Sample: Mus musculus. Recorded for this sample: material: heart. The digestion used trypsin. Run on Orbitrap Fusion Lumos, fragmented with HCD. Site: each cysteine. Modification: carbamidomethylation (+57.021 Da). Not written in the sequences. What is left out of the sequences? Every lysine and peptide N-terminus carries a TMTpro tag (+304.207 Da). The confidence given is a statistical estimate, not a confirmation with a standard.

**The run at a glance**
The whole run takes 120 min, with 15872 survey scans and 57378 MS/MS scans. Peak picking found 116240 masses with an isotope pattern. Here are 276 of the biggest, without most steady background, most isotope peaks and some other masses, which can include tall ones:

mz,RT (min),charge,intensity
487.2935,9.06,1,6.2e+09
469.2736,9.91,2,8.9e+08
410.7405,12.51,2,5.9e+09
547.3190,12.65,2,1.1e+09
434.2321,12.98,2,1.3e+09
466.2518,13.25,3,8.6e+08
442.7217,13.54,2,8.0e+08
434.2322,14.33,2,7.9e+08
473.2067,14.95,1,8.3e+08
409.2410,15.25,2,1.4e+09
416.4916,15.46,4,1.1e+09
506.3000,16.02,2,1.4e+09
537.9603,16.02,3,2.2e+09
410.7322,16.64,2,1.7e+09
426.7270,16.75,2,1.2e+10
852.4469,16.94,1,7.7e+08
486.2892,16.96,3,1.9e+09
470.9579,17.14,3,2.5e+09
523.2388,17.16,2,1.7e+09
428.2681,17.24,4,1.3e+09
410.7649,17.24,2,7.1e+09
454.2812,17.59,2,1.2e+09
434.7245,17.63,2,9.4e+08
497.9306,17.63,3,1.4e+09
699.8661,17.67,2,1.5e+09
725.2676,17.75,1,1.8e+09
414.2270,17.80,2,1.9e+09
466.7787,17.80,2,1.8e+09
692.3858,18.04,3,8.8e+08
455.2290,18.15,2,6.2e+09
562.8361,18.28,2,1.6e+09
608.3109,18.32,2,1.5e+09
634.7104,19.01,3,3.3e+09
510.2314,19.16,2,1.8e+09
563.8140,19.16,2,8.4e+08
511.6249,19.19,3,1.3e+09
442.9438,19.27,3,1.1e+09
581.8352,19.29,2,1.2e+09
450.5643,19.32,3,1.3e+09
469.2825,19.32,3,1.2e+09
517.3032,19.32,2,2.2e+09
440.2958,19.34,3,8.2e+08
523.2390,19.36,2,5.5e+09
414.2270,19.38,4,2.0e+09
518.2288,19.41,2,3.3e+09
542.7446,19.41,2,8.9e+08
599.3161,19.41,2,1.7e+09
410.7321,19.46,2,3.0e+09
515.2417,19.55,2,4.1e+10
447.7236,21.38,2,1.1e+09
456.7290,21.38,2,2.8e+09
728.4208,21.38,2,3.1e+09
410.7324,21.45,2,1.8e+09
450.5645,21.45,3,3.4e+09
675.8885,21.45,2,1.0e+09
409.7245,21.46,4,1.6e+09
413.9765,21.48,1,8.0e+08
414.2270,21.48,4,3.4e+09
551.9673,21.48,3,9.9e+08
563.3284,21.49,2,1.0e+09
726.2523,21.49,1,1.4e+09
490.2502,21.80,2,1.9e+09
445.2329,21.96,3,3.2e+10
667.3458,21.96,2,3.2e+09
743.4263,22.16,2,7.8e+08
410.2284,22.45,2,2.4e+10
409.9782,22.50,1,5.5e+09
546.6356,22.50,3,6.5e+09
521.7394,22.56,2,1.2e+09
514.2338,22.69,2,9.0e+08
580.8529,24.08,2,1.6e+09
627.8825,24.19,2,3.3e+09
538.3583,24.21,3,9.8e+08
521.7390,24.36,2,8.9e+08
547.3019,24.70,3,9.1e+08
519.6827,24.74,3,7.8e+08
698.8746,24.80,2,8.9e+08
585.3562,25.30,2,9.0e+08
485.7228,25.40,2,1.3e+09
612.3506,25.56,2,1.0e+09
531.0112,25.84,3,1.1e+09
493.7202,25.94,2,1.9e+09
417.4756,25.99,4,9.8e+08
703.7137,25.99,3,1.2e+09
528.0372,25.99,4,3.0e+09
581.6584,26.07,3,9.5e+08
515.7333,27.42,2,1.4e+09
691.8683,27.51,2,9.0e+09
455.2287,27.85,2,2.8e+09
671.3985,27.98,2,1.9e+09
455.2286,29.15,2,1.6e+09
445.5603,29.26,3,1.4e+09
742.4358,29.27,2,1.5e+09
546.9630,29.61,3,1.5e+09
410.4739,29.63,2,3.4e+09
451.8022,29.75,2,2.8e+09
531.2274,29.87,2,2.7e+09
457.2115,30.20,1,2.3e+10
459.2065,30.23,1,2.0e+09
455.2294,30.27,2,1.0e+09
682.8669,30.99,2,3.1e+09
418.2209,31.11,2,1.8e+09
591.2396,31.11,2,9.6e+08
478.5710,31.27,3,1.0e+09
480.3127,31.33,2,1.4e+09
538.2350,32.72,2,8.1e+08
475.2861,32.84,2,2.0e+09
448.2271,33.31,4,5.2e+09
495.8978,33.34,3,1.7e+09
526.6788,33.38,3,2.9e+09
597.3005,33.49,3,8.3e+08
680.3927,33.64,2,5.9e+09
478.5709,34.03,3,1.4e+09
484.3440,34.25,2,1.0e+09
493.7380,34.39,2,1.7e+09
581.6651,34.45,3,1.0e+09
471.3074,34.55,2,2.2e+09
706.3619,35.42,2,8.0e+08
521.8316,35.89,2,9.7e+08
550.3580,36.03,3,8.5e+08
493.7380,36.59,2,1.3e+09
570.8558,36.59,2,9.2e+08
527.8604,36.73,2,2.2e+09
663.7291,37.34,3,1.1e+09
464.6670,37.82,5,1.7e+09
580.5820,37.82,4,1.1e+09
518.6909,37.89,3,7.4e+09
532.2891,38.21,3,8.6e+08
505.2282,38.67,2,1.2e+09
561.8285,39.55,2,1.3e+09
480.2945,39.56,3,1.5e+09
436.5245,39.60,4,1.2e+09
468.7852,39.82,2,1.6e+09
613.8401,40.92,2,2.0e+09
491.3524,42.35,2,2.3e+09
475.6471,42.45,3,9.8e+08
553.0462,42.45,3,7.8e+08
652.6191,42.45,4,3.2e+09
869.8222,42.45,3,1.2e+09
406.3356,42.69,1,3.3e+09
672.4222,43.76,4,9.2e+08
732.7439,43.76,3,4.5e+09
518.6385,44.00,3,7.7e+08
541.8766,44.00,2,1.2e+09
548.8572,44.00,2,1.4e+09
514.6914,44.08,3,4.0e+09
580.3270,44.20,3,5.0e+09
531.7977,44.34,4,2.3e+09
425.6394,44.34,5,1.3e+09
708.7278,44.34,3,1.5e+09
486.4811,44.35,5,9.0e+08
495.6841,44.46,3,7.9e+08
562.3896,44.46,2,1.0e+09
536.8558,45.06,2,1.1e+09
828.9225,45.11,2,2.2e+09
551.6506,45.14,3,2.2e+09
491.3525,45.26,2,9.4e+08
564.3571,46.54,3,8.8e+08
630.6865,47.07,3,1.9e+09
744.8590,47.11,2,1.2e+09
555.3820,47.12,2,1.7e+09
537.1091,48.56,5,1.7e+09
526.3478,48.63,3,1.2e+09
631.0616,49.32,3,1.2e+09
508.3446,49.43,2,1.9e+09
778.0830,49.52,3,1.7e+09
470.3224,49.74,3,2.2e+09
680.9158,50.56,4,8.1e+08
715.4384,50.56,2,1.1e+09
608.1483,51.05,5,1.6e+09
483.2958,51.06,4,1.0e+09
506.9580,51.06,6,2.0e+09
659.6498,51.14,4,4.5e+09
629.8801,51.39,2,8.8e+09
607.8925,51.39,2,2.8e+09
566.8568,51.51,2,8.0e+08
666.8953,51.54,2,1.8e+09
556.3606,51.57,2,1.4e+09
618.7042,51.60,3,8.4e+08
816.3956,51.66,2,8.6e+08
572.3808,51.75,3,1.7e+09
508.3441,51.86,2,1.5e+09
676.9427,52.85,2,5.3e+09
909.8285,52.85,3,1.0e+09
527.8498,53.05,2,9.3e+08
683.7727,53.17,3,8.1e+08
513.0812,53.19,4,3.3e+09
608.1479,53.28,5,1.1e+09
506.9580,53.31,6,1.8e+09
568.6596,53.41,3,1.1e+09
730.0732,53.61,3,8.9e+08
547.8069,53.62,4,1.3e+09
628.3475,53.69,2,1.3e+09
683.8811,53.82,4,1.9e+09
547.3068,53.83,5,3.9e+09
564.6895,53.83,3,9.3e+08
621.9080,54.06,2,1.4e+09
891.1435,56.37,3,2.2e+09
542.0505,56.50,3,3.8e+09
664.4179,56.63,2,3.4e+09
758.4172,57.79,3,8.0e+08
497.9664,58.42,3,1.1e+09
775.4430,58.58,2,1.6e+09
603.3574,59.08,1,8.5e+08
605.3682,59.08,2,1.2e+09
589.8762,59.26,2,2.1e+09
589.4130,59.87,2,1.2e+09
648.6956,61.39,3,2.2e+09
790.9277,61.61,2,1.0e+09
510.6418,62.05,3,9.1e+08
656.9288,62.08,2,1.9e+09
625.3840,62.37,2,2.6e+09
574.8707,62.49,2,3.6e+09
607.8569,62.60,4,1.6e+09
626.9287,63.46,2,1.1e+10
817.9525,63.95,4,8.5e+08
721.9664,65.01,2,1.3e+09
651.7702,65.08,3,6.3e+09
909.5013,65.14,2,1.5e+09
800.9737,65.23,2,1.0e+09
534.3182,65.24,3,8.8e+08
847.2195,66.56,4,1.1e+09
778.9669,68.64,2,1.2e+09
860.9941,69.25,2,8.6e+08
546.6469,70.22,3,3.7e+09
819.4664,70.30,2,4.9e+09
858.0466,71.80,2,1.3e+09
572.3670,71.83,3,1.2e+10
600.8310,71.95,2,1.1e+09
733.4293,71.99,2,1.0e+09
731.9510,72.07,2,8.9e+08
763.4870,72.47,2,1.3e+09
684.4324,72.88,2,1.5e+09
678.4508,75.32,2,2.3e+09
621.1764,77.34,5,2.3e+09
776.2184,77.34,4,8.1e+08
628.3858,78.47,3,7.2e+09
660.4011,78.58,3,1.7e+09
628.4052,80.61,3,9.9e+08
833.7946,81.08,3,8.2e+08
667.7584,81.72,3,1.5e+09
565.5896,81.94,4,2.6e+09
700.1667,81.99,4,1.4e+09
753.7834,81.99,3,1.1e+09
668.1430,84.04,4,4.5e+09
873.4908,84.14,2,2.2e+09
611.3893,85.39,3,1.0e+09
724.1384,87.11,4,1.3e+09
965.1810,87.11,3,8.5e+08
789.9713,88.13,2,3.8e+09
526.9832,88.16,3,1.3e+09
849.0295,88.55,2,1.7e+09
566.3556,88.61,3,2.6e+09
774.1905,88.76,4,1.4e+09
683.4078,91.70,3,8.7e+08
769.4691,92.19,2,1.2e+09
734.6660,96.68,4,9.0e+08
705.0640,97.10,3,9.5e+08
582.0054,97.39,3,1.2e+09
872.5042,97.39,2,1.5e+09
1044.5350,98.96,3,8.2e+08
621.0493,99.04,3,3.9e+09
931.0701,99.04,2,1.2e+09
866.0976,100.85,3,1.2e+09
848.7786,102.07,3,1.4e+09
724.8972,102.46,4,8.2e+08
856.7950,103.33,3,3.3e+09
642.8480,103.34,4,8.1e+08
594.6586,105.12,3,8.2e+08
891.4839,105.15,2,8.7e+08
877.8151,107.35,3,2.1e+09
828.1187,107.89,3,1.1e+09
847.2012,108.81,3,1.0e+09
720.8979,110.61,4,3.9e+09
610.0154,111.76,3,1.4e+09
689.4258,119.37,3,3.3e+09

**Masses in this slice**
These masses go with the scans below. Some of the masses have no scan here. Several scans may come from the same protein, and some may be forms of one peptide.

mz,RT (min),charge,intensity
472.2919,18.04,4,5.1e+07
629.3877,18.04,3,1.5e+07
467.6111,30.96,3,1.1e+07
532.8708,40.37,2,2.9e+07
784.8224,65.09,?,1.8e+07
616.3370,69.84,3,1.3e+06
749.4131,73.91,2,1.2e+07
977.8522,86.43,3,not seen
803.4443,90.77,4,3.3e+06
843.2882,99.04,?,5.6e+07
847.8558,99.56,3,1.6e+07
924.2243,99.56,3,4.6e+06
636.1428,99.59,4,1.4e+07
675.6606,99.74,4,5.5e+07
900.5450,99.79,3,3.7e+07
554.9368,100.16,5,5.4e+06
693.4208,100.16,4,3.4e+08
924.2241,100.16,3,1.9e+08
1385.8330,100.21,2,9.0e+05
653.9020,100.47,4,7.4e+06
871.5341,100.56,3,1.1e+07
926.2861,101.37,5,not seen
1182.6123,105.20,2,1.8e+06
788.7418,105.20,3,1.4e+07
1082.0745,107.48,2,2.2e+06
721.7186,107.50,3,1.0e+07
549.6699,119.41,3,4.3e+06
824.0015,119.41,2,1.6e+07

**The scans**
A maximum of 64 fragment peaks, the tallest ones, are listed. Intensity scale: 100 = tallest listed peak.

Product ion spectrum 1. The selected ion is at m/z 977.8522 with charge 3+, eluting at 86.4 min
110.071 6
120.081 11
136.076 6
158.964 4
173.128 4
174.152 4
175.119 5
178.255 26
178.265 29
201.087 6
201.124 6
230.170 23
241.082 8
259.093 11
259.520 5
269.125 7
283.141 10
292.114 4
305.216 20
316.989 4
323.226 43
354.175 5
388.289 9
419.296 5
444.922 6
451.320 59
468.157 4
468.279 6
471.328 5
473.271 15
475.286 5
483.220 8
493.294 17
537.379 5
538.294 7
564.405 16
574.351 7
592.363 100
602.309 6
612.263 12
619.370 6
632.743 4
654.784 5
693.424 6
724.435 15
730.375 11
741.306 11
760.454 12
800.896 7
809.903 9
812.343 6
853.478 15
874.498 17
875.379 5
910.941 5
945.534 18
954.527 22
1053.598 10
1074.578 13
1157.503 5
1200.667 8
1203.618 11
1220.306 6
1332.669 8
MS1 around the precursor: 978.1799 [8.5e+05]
Suggested sequence: STVPANAEEEAQSLFVTECIK (confident)
Marked peaks: b3 592.36; y1 451.32; y5 954.53; cleaved tag 305.22; b7 945.53; b2 493.29; b6 874.50; y2 564.41; y4 853.48; y3 724.44; b8 1074.58; b5 760.45; int(PANAEE) 612.26; b9 1203.62; int(EE) 259.09; Imm-F 120.08; y6 1053.60; int(PAN) 283.14; int(EE-H2O) 241.08; int(PANAE) 483.22; y7 1200.67; b10 1332.67; b3-H2O 574.35; int(TV) 201.12; int(AE) 201.09; int(PANA) 354.18; b2-H2O 475.29; int(TV-CO) 173.13

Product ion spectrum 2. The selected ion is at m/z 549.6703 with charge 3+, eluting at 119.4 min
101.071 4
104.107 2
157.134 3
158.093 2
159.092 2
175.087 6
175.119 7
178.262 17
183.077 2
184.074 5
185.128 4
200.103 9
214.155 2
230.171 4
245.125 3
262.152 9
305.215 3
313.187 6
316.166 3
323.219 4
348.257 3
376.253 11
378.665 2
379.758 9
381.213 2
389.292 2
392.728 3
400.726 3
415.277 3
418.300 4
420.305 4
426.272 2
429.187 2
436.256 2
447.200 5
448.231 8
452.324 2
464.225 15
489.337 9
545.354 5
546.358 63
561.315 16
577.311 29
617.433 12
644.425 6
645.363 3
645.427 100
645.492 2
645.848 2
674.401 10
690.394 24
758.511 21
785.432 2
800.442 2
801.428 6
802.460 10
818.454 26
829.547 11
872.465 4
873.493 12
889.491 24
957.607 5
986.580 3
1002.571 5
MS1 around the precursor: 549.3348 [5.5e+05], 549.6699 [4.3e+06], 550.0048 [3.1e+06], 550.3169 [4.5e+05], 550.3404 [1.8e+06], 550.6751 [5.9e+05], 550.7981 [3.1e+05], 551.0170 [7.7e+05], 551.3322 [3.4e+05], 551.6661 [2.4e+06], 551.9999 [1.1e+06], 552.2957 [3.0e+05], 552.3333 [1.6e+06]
Suggested sequence: ALGVLSQLIWSR (confident)
Marked peaks: b4 645.43; b3 546.36; y7 889.49; b5 758.51; y4 561.32; a4 617.43; b1 376.25; y5 674.40; y6 802.46; y2 262.15; b2 489.34; y3 448.23; y1 175.12; y8 1002.57; y7-NH3 872.47; Imm-Q 101.07; cleaved tag 305.22; a1 348.26; y6-H2O++ 392.73; y2-NH3 245.13; y1-NH3 158.09; Imm-W 159.09; y6-NH3 785.43

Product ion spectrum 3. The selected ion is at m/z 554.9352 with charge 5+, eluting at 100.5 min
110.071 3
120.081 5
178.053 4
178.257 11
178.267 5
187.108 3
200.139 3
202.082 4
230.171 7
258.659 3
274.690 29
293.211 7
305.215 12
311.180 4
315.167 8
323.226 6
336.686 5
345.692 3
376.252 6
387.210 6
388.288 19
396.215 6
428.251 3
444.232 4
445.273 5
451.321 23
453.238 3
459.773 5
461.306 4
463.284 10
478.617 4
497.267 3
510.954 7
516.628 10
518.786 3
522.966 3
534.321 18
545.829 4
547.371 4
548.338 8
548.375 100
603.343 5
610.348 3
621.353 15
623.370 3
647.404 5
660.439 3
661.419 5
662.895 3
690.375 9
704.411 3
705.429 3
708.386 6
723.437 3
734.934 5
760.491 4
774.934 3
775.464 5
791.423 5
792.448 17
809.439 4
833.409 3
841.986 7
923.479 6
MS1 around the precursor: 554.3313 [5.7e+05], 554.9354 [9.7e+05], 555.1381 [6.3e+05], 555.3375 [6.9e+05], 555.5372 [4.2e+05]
Suggested sequence: ASASSTNLKDVLSNLIPK (confident)
Marked peaks: y2 548.38; y2++ 274.69; y1 451.32; b3 534.32; b10++ 792.45; b4 621.35; cleaved tag 305.22; b2 463.28; b5-H2O 690.38; int(KD) 548.34; int(LSN) 315.17; b11++ 841.99; b7 923.48; b1 376.25; b5 708.39; b4-H2O 603.34; int(NLKD) 775.46; b9++ 734.93; int(KDV) 647.40; int(LKD) 661.42; b6-H2O 791.42; b2-H2O 445.27; int(SN) 202.08; int(LKDV) 760.49; b6 809.44; int(LSNL) 428.25; int(NLK) 660.44

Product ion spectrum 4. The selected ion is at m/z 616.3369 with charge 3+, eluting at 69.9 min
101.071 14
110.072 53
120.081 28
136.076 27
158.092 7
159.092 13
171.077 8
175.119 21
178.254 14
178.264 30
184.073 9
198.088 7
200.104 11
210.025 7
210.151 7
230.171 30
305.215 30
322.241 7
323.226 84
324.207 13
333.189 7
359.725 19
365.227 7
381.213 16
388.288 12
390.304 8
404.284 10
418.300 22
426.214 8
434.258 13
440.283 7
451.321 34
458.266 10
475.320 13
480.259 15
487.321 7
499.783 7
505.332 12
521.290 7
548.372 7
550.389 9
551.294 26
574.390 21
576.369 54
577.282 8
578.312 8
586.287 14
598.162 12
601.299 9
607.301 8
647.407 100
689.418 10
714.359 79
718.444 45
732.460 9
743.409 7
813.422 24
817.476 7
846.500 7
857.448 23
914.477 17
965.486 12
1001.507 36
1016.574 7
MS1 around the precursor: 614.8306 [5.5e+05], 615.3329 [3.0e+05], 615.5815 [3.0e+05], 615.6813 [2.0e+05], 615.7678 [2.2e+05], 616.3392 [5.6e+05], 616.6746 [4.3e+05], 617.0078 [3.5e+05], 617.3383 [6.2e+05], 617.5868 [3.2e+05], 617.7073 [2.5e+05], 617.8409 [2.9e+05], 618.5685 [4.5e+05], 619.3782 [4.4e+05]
Suggested sequence: LSAAAQSTVYAFSAR (confident)
Marked peaks: b4 647.41; y6 714.36; b3 576.37; b5 718.44; y9 1001.51; cleaved tag 305.22; Imm-F 120.08; Imm-Y 136.08; y5 551.29; y7 813.42; b1 418.30; y1 175.12; y8 914.48; y4 480.26; Imm-Q 101.07; b2 505.33; int(AQ) 200.10; a1 390.30; b8-H2O 1016.57; a3 548.37; b2-H2O 487.32; b6 846.50; y1-NH3 158.09; y3 333.19

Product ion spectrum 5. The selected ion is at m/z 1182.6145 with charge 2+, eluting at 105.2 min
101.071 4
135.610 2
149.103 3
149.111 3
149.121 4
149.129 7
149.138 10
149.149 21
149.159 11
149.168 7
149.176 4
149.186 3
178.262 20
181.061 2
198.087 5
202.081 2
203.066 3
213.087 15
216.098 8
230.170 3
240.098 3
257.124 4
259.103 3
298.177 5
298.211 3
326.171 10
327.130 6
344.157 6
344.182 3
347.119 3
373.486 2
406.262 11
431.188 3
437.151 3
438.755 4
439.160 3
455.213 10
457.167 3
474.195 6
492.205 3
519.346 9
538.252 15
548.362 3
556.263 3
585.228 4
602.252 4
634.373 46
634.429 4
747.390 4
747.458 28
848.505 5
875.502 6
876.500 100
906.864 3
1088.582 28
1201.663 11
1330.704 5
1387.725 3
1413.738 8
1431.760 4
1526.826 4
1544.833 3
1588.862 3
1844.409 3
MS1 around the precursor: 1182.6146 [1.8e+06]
Suggested sequence: TIDIEPDIETLLSQQSGNS (confident)
Marked peaks: b5 876.50; b3 634.37; b7 1088.58; b4 747.46; int(PD) 213.09; b8 1201.66; b1 406.26; int(DIEP) 455.21; int(PDI) 326.17; b2 519.35; int(SQ) 216.10; b10-H2O 1413.74; y5-H2O 474.20; int(SQQ) 344.16; b9 1330.70; a5 848.51; int(SQ-H2O) 198.09; b10 1431.76; y6-H2O 602.25; int(QQ) 257.12; b11-H2O 1526.83; Imm-Q 101.07; int(SQQS) 431.19; int(PDIET) 556.26; y2-NH3 203.07; b11 1544.83; y3-H2O 259.10; y4-NH3 347.12; y5 492.21; int(IET) 344.18; y2-H2O 202.08

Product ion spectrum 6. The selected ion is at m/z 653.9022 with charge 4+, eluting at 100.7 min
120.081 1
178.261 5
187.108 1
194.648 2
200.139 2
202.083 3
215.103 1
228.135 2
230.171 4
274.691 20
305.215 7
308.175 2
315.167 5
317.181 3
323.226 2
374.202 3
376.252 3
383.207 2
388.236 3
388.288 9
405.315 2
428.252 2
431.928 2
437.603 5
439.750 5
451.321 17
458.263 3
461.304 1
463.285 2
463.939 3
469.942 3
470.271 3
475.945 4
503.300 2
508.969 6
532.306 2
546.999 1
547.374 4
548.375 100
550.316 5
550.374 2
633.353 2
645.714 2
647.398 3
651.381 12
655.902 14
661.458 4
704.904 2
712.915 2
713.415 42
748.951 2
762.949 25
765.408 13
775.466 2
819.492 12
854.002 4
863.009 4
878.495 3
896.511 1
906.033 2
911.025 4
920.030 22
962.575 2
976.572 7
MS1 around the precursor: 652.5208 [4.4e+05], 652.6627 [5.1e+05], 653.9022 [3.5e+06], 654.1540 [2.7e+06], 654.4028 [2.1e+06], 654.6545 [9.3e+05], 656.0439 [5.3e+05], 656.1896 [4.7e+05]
Against scan 3, this peptide measures about 158.06 Da lighter. Recurring here: scan 3's b1, b2, y1, y2 and y2++. Shifted by that mass, divided by the ion's charge: that scan's b5 to 550.32 (b3 here), b7 to 765.41 (b5 here), b9++ to 655.90 (b7++ here), b10++ to 713.42 (b8++ here), b11++ to 762.95 (b9++ here).
Suggested sequence: ASSTNLKDVLSNLIPK (confident)
Marked peaks: y2 548.38; b8++ 713.42; b9++ 762.95; b12++ 920.03; y2++ 274.69; y1 451.32; b7++ 655.90; b5 765.41; b10++ 819.49; b13++ 976.57; cleaved tag 305.22; int(LSN) 315.17; b3 550.32; b12-H2O++ 911.03; b11-H2O++ 854.00; b11++ 863.01; y3 661.46; int(SN) 202.08; b1 376.25; b6 878.50; b2 463.29; b8-NH3++ 704.90; int(NLKD) 775.47; int(LSNL) 428.25; b4-H2O 633.35; b3-H2O 532.31; int(NL) 228.14; int(NL-CO) 200.14; int(DV-CO) 187.11; int(DV) 215.10

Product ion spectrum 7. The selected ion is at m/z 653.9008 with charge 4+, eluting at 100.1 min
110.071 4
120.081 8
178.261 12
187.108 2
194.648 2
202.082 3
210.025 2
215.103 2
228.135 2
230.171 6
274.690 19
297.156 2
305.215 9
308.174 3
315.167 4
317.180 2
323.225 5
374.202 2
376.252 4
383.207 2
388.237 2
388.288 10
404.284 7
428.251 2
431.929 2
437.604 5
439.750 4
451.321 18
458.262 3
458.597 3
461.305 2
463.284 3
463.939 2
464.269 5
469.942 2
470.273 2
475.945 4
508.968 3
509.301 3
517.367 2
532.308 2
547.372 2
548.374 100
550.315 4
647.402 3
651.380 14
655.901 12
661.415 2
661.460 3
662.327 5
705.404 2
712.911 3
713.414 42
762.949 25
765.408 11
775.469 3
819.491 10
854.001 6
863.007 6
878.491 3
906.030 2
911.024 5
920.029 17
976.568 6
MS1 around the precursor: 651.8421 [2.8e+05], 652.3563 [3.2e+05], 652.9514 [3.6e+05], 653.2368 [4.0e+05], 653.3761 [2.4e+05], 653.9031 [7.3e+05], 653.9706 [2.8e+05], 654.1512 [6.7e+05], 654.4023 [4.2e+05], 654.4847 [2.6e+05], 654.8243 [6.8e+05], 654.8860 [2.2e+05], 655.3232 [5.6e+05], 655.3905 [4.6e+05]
Same precursor as scan 6. Recurring here: scan 6's b10++, b11++, b12++, b13++, y1, y2, y2++ and y3.
Suggested sequence: ASSTNLKDVLSNLIPK (confident)
Marked peaks: y2 548.37; b8++ 713.41; b9++ 762.95; y2++ 274.69; y1 451.32; b12++ 920.03; b7++ 655.90; b5 765.41; b10++ 819.49; cleaved tag 305.22; b13++ 976.57; b11++ 863.01; b11-H2O++ 854.00; b12-H2O++ 911.02; b3 550.32; int(LSN) 315.17; b1 376.25; y3 661.46; int(SN) 202.08; b6 878.49; b2 463.28; int(KDV) 647.40; int(NLKD) 775.47; b3-H2O 532.31; int(LSNL) 428.25; int(LSN-H2O) 297.16; int(DV-CO) 187.11; int(DV) 215.10; int(NL) 228.14

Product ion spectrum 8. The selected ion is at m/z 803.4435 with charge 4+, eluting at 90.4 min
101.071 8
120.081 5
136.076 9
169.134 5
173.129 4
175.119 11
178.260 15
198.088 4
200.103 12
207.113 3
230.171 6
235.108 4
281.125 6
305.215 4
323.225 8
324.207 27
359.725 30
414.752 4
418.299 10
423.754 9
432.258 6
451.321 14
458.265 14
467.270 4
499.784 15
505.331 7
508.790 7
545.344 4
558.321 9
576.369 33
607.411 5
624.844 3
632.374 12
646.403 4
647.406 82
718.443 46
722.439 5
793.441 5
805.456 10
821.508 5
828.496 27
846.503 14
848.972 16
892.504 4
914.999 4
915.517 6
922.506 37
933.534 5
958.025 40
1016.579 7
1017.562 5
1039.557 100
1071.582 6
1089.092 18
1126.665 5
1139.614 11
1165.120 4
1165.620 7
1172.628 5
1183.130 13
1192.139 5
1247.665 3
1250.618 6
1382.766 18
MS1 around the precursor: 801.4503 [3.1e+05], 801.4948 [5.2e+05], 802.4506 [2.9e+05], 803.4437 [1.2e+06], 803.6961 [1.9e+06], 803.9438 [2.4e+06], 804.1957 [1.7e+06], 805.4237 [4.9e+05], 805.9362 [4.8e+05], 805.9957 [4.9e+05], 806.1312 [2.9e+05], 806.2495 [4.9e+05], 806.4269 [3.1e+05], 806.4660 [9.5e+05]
Relative to scan 4, the neutral mass is about 1363.76 Da heavier. Recurring here: scan 4's b1, b2, b3, b4, b5, b6 and y1.
Suggested sequence: LSAAAQSTVYAFSARPLTGGEPVSLGSLR (confident)
Marked peaks: y20++ 1039.56; b4 647.41; b5 718.44; y19++ 958.03; y18++ 922.51; b3 576.37; y8 828.50; y21++ 1089.09; y14 1382.77; y17++ 848.97; b6 846.50; y23++ 1183.13; int(AQ) 200.10; y6 632.37; y1 175.12; y22++ 1139.61; y16++ 805.46; b1 418.30; Imm-Y 136.08; Imm-Q 101.07; b8-H2O 1016.58; b2 505.33; b7-H2O 915.52; y4 432.26; y11 1071.58; Imm-F 120.08; b8-NH3 1017.56; y12 1172.63; b7 933.53; b21++ 1192.14; int(YA) 235.11; cleaved tag 305.22; y8++ 414.75; y5 545.34; b15++ 915.00; int(YA-CO) 207.11

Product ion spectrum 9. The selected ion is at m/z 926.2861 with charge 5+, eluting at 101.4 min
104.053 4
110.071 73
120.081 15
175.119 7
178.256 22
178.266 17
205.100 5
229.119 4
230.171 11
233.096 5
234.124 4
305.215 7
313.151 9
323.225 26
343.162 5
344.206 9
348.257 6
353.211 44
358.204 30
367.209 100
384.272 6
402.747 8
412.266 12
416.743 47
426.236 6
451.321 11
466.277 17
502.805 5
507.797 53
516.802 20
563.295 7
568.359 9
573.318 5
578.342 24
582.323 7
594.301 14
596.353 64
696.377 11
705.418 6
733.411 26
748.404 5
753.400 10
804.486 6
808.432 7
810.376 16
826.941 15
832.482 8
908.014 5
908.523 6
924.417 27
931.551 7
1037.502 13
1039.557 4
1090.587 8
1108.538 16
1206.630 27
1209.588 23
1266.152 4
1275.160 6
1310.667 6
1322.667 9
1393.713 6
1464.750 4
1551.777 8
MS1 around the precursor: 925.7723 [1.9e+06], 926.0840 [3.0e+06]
Suggested sequence: RAALPSHVVTMLDNFPTNLHPMSQLSAAITALNSESNFAR as its M+1 isotope (leaning); else RAALPSHVVTMLDNFPTN[Deamidated]LHPMSQLSAAITALNSESNFAR (doubtful)
Deamidation and a 13C precursor both add about 1 Da.
Marked peaks, taking the likeliest candidate: Imm-H 110.07; y8 924.42; y11 1209.59; y7 810.38; y10 1108.54; Imm-F 120.08; y5 594.30; y9 1037.50; y12 1322.67; int(PTN) 313.15; y15 1551.78; y1 175.12; int(PTNLH) 563.30; cleaved tag 305.22; int(PTNL) 426.24; y13 1393.71; int(LDN) 343.16; y14 1464.75; Imm-M 104.05

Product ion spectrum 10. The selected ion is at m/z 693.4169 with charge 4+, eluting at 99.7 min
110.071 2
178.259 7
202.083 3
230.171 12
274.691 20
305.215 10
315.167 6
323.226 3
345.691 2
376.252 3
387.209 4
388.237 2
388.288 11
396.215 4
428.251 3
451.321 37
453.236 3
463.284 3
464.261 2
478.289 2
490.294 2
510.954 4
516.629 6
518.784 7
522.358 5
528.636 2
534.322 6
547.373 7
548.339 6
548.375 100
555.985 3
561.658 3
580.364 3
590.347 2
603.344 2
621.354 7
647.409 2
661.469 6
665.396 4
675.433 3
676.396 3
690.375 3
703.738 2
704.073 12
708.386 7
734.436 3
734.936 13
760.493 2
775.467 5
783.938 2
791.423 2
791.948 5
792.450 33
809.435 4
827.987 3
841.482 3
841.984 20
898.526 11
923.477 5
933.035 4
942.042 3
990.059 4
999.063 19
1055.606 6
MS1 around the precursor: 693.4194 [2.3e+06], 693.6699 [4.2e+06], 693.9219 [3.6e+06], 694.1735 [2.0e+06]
The same neutral mass as scan 3, in a different charge state. Shared peaks include that scan's b6, b7, b9++, b10++, b11++, y1, y2 and y2++.
Suggested sequence: ASASSTNLKDVLSNLIPK (confident)
Marked peaks: y2 548.38; y1 451.32; b10++ 792.45; b11++ 841.98; y2++ 274.69; b14++ 999.06; b9++ 734.94; b12++ 898.53; cleaved tag 305.22; b4 621.35; b5 708.39; b3 534.32; int(KD) 548.34; b15++ 1055.61; int(LSN) 315.17; b7 923.48; int(NLKD) 775.47; b6 809.44; b13-H2O++ 933.04; b14-H2O++ 990.06; b5-H2O 690.38; b13++ 942.04; int(SN) 202.08; b1 376.25; b2 463.28; int(LSNL) 428.25; b10-NH3++ 783.94; b6-H2O 791.42; int(KDV) 647.41; b4-H2O 603.34; int(LKDV) 760.49

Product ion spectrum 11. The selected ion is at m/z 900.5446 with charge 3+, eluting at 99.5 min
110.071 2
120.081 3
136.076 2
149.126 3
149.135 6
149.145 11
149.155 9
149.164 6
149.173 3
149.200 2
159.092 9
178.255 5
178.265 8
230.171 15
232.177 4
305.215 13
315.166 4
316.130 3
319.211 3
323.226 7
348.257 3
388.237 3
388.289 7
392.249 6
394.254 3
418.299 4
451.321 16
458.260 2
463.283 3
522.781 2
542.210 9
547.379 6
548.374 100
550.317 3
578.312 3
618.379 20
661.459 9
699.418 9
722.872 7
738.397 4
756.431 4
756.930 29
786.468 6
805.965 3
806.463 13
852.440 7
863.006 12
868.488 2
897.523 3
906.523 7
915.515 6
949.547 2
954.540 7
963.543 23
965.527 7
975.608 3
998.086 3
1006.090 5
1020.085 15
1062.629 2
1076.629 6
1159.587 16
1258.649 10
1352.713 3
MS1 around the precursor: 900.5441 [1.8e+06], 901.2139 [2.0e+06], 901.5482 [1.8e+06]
Against scan 10, the neutral mass is about 71.03 Da lighter. Recurring here: that scan's y1 and y2. Moved by the same mass, divided by the ion's charge: that scan's b2 to 392.25 (b1 here), b4 to 550.32 (b3 here), b6 to 738.40 (b5 here), b7 to 852.44 (b6 here), b9++ to 699.42 (b8++ here).
Suggested sequence: SASSTNLKDVLSNLIPK (confident)
Marked peaks: y2 548.37; b9++ 756.93; b13++ 963.54; y1 451.32; b14++ 1020.09; b10++ 806.46; cleaved tag 305.22; b11++ 863.01; b8++ 699.42; y3 661.46; b13-H2O++ 954.54; b12++ 906.52; b6 852.44; b7 965.53; b1 392.25; b15++ 1076.63; b5 738.40; int(LSN) 315.17; b2 463.28; y6 975.61; b3 550.32; b12-H2O++ 897.52

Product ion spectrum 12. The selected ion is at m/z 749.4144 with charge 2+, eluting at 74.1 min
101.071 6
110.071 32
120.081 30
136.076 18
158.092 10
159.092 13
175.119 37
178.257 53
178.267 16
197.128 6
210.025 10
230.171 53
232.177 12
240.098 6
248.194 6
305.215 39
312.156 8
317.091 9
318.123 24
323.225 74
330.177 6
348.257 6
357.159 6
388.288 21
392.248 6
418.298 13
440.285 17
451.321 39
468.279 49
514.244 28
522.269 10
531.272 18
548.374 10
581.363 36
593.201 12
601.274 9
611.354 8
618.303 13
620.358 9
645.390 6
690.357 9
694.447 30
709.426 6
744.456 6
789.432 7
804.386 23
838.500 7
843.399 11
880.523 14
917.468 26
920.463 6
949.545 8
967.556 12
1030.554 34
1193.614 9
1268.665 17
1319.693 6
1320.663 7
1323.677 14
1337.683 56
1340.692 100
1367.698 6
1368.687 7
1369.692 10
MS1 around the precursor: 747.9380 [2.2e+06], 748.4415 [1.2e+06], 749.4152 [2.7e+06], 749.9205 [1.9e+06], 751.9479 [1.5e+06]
Suggested sequence: YIIWSPVCR (confident)
Marked peaks: b1 468.28; cleaved tag 305.22; y1 175.12; b2 581.36; y8 1030.55; b3 694.45; y4-NH3 514.24; y7 917.47; y2-NH3 318.12; y6 804.39; Imm-Y 136.08; y4 531.27; a1 440.29; b4 880.52; y5 618.30; Imm-W 159.09; b5 967.56; y1-NH3 158.09; y5-NH3 601.27; b5-H2O 949.55; int(PVC) 357.16

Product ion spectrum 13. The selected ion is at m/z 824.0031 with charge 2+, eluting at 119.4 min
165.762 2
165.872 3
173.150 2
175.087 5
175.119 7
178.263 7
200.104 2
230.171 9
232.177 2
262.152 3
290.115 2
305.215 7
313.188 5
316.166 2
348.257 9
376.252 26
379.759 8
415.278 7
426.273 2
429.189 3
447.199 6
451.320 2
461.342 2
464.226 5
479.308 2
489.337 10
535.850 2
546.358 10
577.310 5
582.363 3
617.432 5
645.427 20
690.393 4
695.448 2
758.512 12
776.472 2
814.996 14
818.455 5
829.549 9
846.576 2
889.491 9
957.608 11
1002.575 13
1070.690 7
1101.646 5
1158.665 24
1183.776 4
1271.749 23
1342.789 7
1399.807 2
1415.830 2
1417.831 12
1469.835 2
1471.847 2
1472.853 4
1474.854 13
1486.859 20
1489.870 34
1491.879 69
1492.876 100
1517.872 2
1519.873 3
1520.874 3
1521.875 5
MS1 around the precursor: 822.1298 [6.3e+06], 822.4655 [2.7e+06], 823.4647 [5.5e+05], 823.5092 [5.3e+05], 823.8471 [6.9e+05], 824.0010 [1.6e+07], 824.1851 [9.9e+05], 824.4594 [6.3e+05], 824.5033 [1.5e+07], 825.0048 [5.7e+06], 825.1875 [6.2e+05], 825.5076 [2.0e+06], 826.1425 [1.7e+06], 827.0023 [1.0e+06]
The same neutral mass as scan 2, in a different charge state and at about the same time. Recurring here: scan 2's b2, b3, b4, b5, y1, y2, y7 and y8.
Suggested sequence: ALGVLSQLIWSR (confident)
Marked peaks: b1 376.25; y10 1158.67; y11 1271.75; b4 645.43; prec-H2O++ 815.00; y8 1002.58; b5 758.51; b2 489.34; b3 546.36; y7 889.49; a1 348.26; cleaved tag 305.22; y1 175.12; y9 1101.65; a4 617.43; y2 262.15; a2 461.34

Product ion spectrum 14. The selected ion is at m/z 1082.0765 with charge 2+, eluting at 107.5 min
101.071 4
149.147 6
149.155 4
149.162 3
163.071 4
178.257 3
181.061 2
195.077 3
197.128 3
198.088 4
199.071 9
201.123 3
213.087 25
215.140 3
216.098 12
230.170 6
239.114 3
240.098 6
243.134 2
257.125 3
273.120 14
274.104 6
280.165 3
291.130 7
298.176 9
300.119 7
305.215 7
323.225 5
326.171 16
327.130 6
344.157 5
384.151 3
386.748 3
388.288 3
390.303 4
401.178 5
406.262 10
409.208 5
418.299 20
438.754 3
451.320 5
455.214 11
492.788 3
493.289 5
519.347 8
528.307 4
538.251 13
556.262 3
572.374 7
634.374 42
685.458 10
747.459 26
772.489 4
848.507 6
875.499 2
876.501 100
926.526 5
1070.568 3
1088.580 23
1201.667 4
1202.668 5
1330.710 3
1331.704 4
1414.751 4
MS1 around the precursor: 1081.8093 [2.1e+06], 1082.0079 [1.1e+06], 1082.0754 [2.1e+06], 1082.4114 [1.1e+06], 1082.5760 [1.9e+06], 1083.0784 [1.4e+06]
Against scan 5, this peptide measures about 201.08 Da lighter. The peaks in common include that scan's b1, b2, b3, b4, b5, b7, b8 and b9. Shifted by that mass: that scan's y5 to 291.13 (y3 here).
Suggested sequence: TIDIEPDIETLLSQQSG (confident)
Marked peaks: b5 876.50; b3 634.37; b4 747.46; int(PD) 213.09; b7 1088.58; int(PDI) 326.17; y3-H2O 273.12; int(SQ) 216.10; int(DIEP) 455.21; b1 406.26; b2 519.35; y3 291.13; cleaved tag 305.22; a5 848.51; y3-NH3 274.10; int(SQQ) 344.16; y4-H2O 401.18; b8 13C 1202.67; int(SQ-H2O) 198.09; b8 1201.67; y2 163.07; Imm-Q 101.07; b9 13C 1331.70; int(TL) 215.14; int(LS) 201.12; b9 1330.71; int(QQ) 257.13; b7-H2O 1070.57; int(PDIET) 556.26; int(TL-H2O) 197.13; int(IE) 243.13

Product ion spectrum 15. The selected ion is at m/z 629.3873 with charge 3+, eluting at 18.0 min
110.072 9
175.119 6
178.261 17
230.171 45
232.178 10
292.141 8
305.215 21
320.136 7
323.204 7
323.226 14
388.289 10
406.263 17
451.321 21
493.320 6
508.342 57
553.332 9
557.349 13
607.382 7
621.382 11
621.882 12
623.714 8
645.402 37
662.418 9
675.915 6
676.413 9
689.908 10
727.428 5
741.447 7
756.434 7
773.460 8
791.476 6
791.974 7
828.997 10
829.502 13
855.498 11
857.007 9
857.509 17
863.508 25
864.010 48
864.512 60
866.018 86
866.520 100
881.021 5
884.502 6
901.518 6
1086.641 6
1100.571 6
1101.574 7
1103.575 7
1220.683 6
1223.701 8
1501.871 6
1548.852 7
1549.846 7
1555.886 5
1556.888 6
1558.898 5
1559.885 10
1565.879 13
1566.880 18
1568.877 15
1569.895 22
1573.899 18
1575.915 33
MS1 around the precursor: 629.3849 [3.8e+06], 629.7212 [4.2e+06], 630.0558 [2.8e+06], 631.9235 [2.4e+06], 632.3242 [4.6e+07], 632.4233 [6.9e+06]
Suggested sequence: TFKQQHGK (confident)
Marked peaks: y2 508.34; y3 645.40; cleaved tag 305.22; y1 451.32; b1 406.26; b4++ 557.35; b5++ 13C 621.88; b5++ 621.38; b6++ 689.91; b2 553.33; Imm-H 110.07; prec-NH3+++ 623.71; y4 773.46; y3++ 323.20; y4-NH3 756.43; b3++ 493.32; y5 901.52

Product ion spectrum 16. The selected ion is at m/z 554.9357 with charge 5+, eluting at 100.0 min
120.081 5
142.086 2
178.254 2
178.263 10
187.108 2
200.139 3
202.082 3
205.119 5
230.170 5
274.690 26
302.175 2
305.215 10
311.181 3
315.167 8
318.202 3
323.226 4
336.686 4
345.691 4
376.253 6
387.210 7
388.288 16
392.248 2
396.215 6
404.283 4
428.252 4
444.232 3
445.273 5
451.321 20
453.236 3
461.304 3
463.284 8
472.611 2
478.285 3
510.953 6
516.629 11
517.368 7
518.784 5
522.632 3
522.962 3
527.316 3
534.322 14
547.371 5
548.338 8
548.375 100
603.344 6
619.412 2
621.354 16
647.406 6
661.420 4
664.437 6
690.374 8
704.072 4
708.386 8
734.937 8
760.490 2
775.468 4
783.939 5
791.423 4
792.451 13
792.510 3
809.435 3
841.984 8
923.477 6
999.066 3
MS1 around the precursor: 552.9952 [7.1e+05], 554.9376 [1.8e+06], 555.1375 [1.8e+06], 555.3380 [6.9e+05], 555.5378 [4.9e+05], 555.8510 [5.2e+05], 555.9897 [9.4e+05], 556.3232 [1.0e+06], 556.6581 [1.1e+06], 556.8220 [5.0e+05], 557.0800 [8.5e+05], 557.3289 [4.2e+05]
The same precursor as scan 3. Shared peaks include scan 3's b6, b7, b9++, b10++, b11++, y1, y2 and y2++.
Suggested sequence: ASASSTNLKDVLSNLIPK (confident)
Marked peaks: y2 548.38; y2++ 274.69; y1 451.32; b4 621.35; b3 534.32; b10++ 792.45; cleaved tag 305.22; b2 463.28; b11++ 841.98; b5-H2O 690.37; int(LSN) 315.17; b5 708.39; b9++ 734.94; int(KD) 548.34; int(KDV) 647.41; b1 376.25; b7 923.48; b4-H2O 603.34; b10-NH3++ 783.94; b2-H2O 445.27; int(NLKD) 775.47; int(LKD) 661.42; b6-H2O 791.42; int(LSNL) 428.25; b6 809.44; int(SN) 202.08; b14++ 999.07; int(LKDV) 760.49

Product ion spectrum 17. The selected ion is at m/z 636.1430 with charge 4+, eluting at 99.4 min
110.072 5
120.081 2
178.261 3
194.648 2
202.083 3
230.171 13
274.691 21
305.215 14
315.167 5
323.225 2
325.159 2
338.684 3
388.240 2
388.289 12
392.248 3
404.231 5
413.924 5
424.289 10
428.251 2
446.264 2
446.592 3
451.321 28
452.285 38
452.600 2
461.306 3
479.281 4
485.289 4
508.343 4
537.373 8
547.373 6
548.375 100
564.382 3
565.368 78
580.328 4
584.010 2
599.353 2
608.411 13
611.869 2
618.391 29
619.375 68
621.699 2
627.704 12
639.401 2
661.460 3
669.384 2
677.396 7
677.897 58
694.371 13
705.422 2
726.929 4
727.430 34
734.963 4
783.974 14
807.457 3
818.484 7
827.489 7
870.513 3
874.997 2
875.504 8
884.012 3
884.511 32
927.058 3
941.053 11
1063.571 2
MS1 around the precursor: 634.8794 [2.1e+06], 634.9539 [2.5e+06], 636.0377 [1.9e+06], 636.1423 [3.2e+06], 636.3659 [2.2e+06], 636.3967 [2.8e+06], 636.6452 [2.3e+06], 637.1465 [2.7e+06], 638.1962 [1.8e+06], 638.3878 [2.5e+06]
Compared with scan 7, the neutral mass is about 71.03 Da lighter. Recurring here: that scan's y1, y2, y2++ and y3. Moved by the same mass, divided by the ion's charge: scan 7's b2 to 392.25 (b1 here), b3 to 479.28 (b2 here), b5 to 694.37 (b4 here), b6 to 807.46 (b5 here), b8++ to 677.90 (b7++ here).
Suggested sequence: SSTNLKDVLSNLIPK (confident)
Marked peaks: y2 548.38; b7++ 677.90; b8++ 727.43; b11++ 884.51; y1 451.32; y2++ 274.69; cleaved tag 305.22; b9++ 783.97; b4 694.37; b12++ 941.05; b11-H2O++ 875.50; b10-H2O++ 818.48; b10++ 827.49; int(LSN) 315.17; b3 580.33; b2 479.28; b5 807.46; int(SN) 202.08; y3 661.46; b1 392.25; int(LSNL) 428.25; b6-NH3++ 611.87; b7-NH3++ 669.38

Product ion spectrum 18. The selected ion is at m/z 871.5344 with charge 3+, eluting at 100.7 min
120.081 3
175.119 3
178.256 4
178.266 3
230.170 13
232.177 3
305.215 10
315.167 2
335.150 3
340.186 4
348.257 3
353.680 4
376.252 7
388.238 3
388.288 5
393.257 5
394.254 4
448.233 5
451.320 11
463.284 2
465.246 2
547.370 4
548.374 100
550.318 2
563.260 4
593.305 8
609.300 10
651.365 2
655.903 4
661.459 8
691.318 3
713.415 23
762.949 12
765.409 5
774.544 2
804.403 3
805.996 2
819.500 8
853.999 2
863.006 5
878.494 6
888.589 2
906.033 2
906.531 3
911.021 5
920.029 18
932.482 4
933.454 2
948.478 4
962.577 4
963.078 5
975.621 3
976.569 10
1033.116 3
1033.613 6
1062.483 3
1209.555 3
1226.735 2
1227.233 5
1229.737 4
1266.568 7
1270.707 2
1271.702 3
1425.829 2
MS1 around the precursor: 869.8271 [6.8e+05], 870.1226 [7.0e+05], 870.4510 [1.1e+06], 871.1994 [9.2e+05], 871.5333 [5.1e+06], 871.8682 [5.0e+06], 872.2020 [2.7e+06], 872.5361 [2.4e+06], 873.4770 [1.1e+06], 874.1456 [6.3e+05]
Same neutral mass as scan 6, at another charge and at about the same time. The peaks in common include that scan's b9++, b10++, b11++, b12++, b13++, y1, y2 and y3.
Suggested sequence: ASSTNLKDVLSNLIPK (confident)
Marked peaks: y2 548.37; b8++ 713.42; b12++ 920.03; b9++ 762.95; y1 451.32; b13++ 976.57; cleaved tag 305.22; b10++ 819.50; y3 661.46; b1 376.25; b14++ 13C 1033.61; b6 878.49; b11++ 863.01; b12-H2O++ 911.02; b5 765.41; b7++ 655.90; y6 975.62; a1 348.26; b14++ 1033.12; b11-H2O++ 854.00; int(LSN) 315.17; b2 463.28; b4 651.37; y4 774.54; y5 888.59; b3 550.32; b8 1425.83

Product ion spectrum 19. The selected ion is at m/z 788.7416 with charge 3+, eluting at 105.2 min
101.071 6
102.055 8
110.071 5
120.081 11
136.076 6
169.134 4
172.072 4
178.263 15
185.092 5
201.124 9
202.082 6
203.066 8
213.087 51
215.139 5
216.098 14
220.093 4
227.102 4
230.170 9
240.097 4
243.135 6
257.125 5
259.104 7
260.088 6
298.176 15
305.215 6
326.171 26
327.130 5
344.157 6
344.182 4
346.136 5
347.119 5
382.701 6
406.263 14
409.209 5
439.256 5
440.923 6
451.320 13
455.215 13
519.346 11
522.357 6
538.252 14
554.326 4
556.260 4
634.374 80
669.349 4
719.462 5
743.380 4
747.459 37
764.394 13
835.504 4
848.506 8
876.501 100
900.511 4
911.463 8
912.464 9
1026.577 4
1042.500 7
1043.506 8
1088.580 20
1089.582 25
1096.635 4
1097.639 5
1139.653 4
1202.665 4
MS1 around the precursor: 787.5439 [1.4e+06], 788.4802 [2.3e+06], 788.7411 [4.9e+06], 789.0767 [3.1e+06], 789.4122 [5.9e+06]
Same neutral mass as scan 5, in a different charge state and at about the same time. Shared peaks include scan 5's b1, b2, b3, b4, b5 and b7.
Suggested sequence: TIDIEPDIETLLSQQSGNS (fairly confident)
Marked peaks: b5 876.50; b3 634.37; int(PD) 213.09; b4 747.46; int(PDI) 326.17; b7 13C 1089.58; b7 1088.58; b1 406.26; int(SQ) 216.10; int(DIEP) 455.22; b2 519.35; int(LS) 201.12; a5 848.51; Imm-E 102.06; y2-NH3 203.07; y3-H2O 259.10; int(IE) 243.14; Imm-Q 101.07; int(SQQ) 344.16; y3-NH3 260.09; y2-H2O 202.08; cleaved tag 305.22; int(QQ) 257.13; int(PD-CO) 185.09; y4-NH3 347.12; y4-H2O 346.14; a4 719.46; int(TL) 215.14; y2 220.09; int(GN) 172.07; int(PDIET) 556.26; int(PDIETL) 669.35; int(EP) 227.10; int(IET) 344.18

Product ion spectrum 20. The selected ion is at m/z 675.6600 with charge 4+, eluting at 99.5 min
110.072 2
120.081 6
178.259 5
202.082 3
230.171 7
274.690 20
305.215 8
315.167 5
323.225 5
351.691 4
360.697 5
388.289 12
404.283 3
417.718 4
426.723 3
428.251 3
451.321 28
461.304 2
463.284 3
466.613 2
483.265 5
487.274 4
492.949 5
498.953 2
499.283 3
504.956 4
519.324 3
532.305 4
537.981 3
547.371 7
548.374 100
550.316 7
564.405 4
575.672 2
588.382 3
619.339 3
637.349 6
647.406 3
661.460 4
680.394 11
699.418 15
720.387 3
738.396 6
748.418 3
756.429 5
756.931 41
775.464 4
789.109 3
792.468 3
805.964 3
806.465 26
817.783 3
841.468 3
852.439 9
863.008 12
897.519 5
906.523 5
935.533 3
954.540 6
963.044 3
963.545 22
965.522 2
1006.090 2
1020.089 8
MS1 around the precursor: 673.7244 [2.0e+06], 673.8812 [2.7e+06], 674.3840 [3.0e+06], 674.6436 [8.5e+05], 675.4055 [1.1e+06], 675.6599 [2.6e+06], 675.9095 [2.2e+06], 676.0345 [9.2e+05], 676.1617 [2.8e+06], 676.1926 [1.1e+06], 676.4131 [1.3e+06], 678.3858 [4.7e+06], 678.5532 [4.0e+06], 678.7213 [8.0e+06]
Same neutral mass as scan 11, at another charge and at about the same time. Shared peaks include that scan's b10++, b11++, b12++, b13++, b14++, y1, y2 and y3.
Suggested sequence: SASSTNLKDVLSNLIPK (confident)
Marked peaks: y2 548.37; b9++ 756.93; y1 451.32; b10++ 806.47; b13++ 963.55; y2++ 274.69; b8++ 699.42; b11++ 863.01; b6 852.44; cleaved tag 305.22; b14++ 1020.09; b3 550.32; b4 637.35; b5 738.40; b13-H2O++ 954.54; b12-H2O++ 897.52; int(LSN) 315.17; b12++ 906.52; y3 661.46; b3-H2O 532.31; int(NLKD) 775.46; b2 463.28; b4-H2O 619.34; int(SN) 202.08; b5-H2O 720.39; b9-NH3++ 748.42; int(LSNL) 428.25; int(KDV) 647.41; b7 965.52

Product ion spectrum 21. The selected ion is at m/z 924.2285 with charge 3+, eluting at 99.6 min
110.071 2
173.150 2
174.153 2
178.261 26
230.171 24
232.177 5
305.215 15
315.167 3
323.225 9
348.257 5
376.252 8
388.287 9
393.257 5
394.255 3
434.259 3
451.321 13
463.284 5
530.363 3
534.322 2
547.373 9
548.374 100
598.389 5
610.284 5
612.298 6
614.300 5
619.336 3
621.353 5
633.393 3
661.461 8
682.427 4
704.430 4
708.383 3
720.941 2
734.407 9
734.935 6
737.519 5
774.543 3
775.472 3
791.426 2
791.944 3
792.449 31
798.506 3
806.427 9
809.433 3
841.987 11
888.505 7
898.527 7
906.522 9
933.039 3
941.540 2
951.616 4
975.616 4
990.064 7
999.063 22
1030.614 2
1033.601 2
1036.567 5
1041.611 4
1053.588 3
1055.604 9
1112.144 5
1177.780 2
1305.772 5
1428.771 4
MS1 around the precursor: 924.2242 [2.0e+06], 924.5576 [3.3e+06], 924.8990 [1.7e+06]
Same neutral mass as scan 16, in a different charge state and at about the same time. Recurring here: scan 16's b5, b6, b9++, b10++, b11++, b14++, y1 and y2.
Suggested sequence: ASASSTNLKDVLSNLIPK (confident)
Marked peaks: y2 548.37; b10++ 792.45; b14++ 999.06; cleaved tag 305.22; y1 451.32; b11++ 841.99; b15++ 1055.60; b1 376.25; y3 661.46; b14-H2O++ 990.06; b12++ 898.53; b9++ 734.94; b2 463.28; b8 1036.57; b16++ 1112.14; a1 348.26; b4 621.35; y6 975.62; y4 774.54; int(LSN) 315.17; b13-H2O++ 933.04; b6 809.43; b5 708.38; y2-H2O 530.36; b6-H2O 791.43; b3 534.32

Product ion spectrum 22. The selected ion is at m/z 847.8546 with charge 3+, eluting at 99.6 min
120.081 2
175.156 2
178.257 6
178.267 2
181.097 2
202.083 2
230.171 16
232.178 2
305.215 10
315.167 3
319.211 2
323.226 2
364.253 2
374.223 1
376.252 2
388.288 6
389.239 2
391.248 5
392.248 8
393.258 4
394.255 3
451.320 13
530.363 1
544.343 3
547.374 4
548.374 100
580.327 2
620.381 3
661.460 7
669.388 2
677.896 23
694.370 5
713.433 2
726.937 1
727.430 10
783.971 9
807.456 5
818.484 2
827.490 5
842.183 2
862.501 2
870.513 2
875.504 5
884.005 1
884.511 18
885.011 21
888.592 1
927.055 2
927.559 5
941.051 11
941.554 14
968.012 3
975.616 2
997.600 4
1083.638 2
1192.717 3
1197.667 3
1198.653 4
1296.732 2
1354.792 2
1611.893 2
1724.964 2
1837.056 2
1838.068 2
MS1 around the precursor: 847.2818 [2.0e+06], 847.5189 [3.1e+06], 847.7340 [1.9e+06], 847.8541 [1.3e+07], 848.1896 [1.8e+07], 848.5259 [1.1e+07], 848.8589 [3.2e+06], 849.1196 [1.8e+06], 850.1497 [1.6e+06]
The same neutral mass as scan 17, at another charge and at about the same time. Recurring here: scan 17's b8++, b9++, b10++, b11++, b12++, y1, y2 and y3.
Suggested sequence: SSTNLKDVLSNLIPK (confident)
Marked peaks: y2 548.37; b7++ 677.90; b11++ 13C 885.01; b11++ 884.51; b12++ 13C 941.55; y1 451.32; b12++ 941.05; b8++ 727.43; cleaved tag 305.22; b9++ 783.97; b1 392.25; y3 661.46; b5 807.46; b4 694.37; b10++ 827.49; b11-H2O++ 875.50; b13++ 997.60; b6++ 620.38; int(LSN) 315.17; b3 580.33; b10-H2O++ 818.48; y6 975.62; b7 1354.79; prec-NH3+++ 842.18; int(SN) 202.08; a1 364.25; b7-NH3++ 669.39; y2-H2O 530.36; y5 888.59

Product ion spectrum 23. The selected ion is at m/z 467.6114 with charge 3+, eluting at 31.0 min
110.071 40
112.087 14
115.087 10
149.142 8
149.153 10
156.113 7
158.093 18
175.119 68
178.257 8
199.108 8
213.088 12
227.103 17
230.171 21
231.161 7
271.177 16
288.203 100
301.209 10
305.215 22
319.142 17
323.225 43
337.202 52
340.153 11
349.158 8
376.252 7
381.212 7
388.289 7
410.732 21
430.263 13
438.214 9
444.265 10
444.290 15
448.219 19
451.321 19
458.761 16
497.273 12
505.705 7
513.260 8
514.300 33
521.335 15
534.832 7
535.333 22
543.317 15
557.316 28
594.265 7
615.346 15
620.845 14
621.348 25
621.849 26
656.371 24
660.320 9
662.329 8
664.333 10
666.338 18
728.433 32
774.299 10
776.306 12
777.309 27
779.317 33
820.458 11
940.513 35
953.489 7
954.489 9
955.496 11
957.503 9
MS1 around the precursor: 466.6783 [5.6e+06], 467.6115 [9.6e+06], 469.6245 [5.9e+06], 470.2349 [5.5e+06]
Suggested sequence: RPDITPELR (confident)
Marked peaks: y2 288.20; y1 175.12; b3++ 337.20; y8 940.51; y4 514.30; y6 728.43; b7++ 557.32; b3-NH3 656.37; cleaved tag 305.22; y1-NH3 158.09; y2-NH3 271.18; y5 615.35; Imm-R-NH3 112.09; y4-NH3 497.27; b5++ 444.27; b1++ 231.16

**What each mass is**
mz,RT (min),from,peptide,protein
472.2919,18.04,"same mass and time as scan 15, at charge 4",TFKQQHGK,Cs
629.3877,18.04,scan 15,TFKQQHGK,Cs
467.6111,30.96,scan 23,RPDITPELR,Orm2 (or a close relative)
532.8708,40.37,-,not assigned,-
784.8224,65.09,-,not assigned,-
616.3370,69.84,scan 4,LSAAAQSTVYAFSAR,Gpx1
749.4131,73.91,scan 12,YIIWSPVCR,Gpx1
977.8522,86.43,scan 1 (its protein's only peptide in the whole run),STVPANAEEEAQSLFVTECIK,Dock9 (rests on one peptide)
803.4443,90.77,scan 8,LSAAAQSTVYAFSARPLTGGEPVSLGSLR,Gpx1
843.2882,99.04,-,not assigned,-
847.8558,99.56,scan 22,SSTNLKDVLSNLIPK,Cs
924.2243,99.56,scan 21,ASASSTNLKDVLSNLIPK,Cs
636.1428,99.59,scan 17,SSTNLKDVLSNLIPK,Cs
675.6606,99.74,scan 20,SASSTNLKDVLSNLIPK,Cs
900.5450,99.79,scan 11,SASSTNLKDVLSNLIPK,Cs
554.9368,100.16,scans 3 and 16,ASASSTNLKDVLSNLIPK,Cs
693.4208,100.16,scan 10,ASASSTNLKDVLSNLIPK,Cs
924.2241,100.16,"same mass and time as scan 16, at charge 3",ASASSTNLKDVLSNLIPK,Cs
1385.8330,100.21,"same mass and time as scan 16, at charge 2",ASASSTNLKDVLSNLIPK,Cs
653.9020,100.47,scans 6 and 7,ASSTNLKDVLSNLIPK,Cs
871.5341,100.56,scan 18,ASSTNLKDVLSNLIPK,Cs
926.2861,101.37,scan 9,RAALPSHVVTMLDNFPTNLHPMSQLSAAITALNSESNFAR as its M+1 isotope (uncertain),Cs
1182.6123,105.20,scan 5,TIDIEPDIETLLSQQSGNS,Gpx1
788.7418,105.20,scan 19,TIDIEPDIETLLSQQSGNS,Gpx1
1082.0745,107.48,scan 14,TIDIEPDIETLLSQQSG,Gpx1
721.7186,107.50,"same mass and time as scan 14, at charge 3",TIDIEPDIETLLSQQSG,Gpx1
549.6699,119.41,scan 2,ALGVLSQLIWSR,a variant or close relative of Cs
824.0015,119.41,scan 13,ALGVLSQLIWSR,a variant or close relative of Cs

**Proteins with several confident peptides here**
- Scans 2, 3, 6, 7, 9, 10, 11, 13, 15, 16, 17, 18, 20, 21 and 22: 7 peptides of Citrate synthase, mitochondrial (Cs, Q9CZU6) or of its close relatives.
- Scans 4, 5, 8, 12, 14 and 19: 5 peptides of Glutathione peroxidase 1 (Gpx1, P11352). These scans cover residues 6-34, 147-155 and 183-201 of its 201 residues.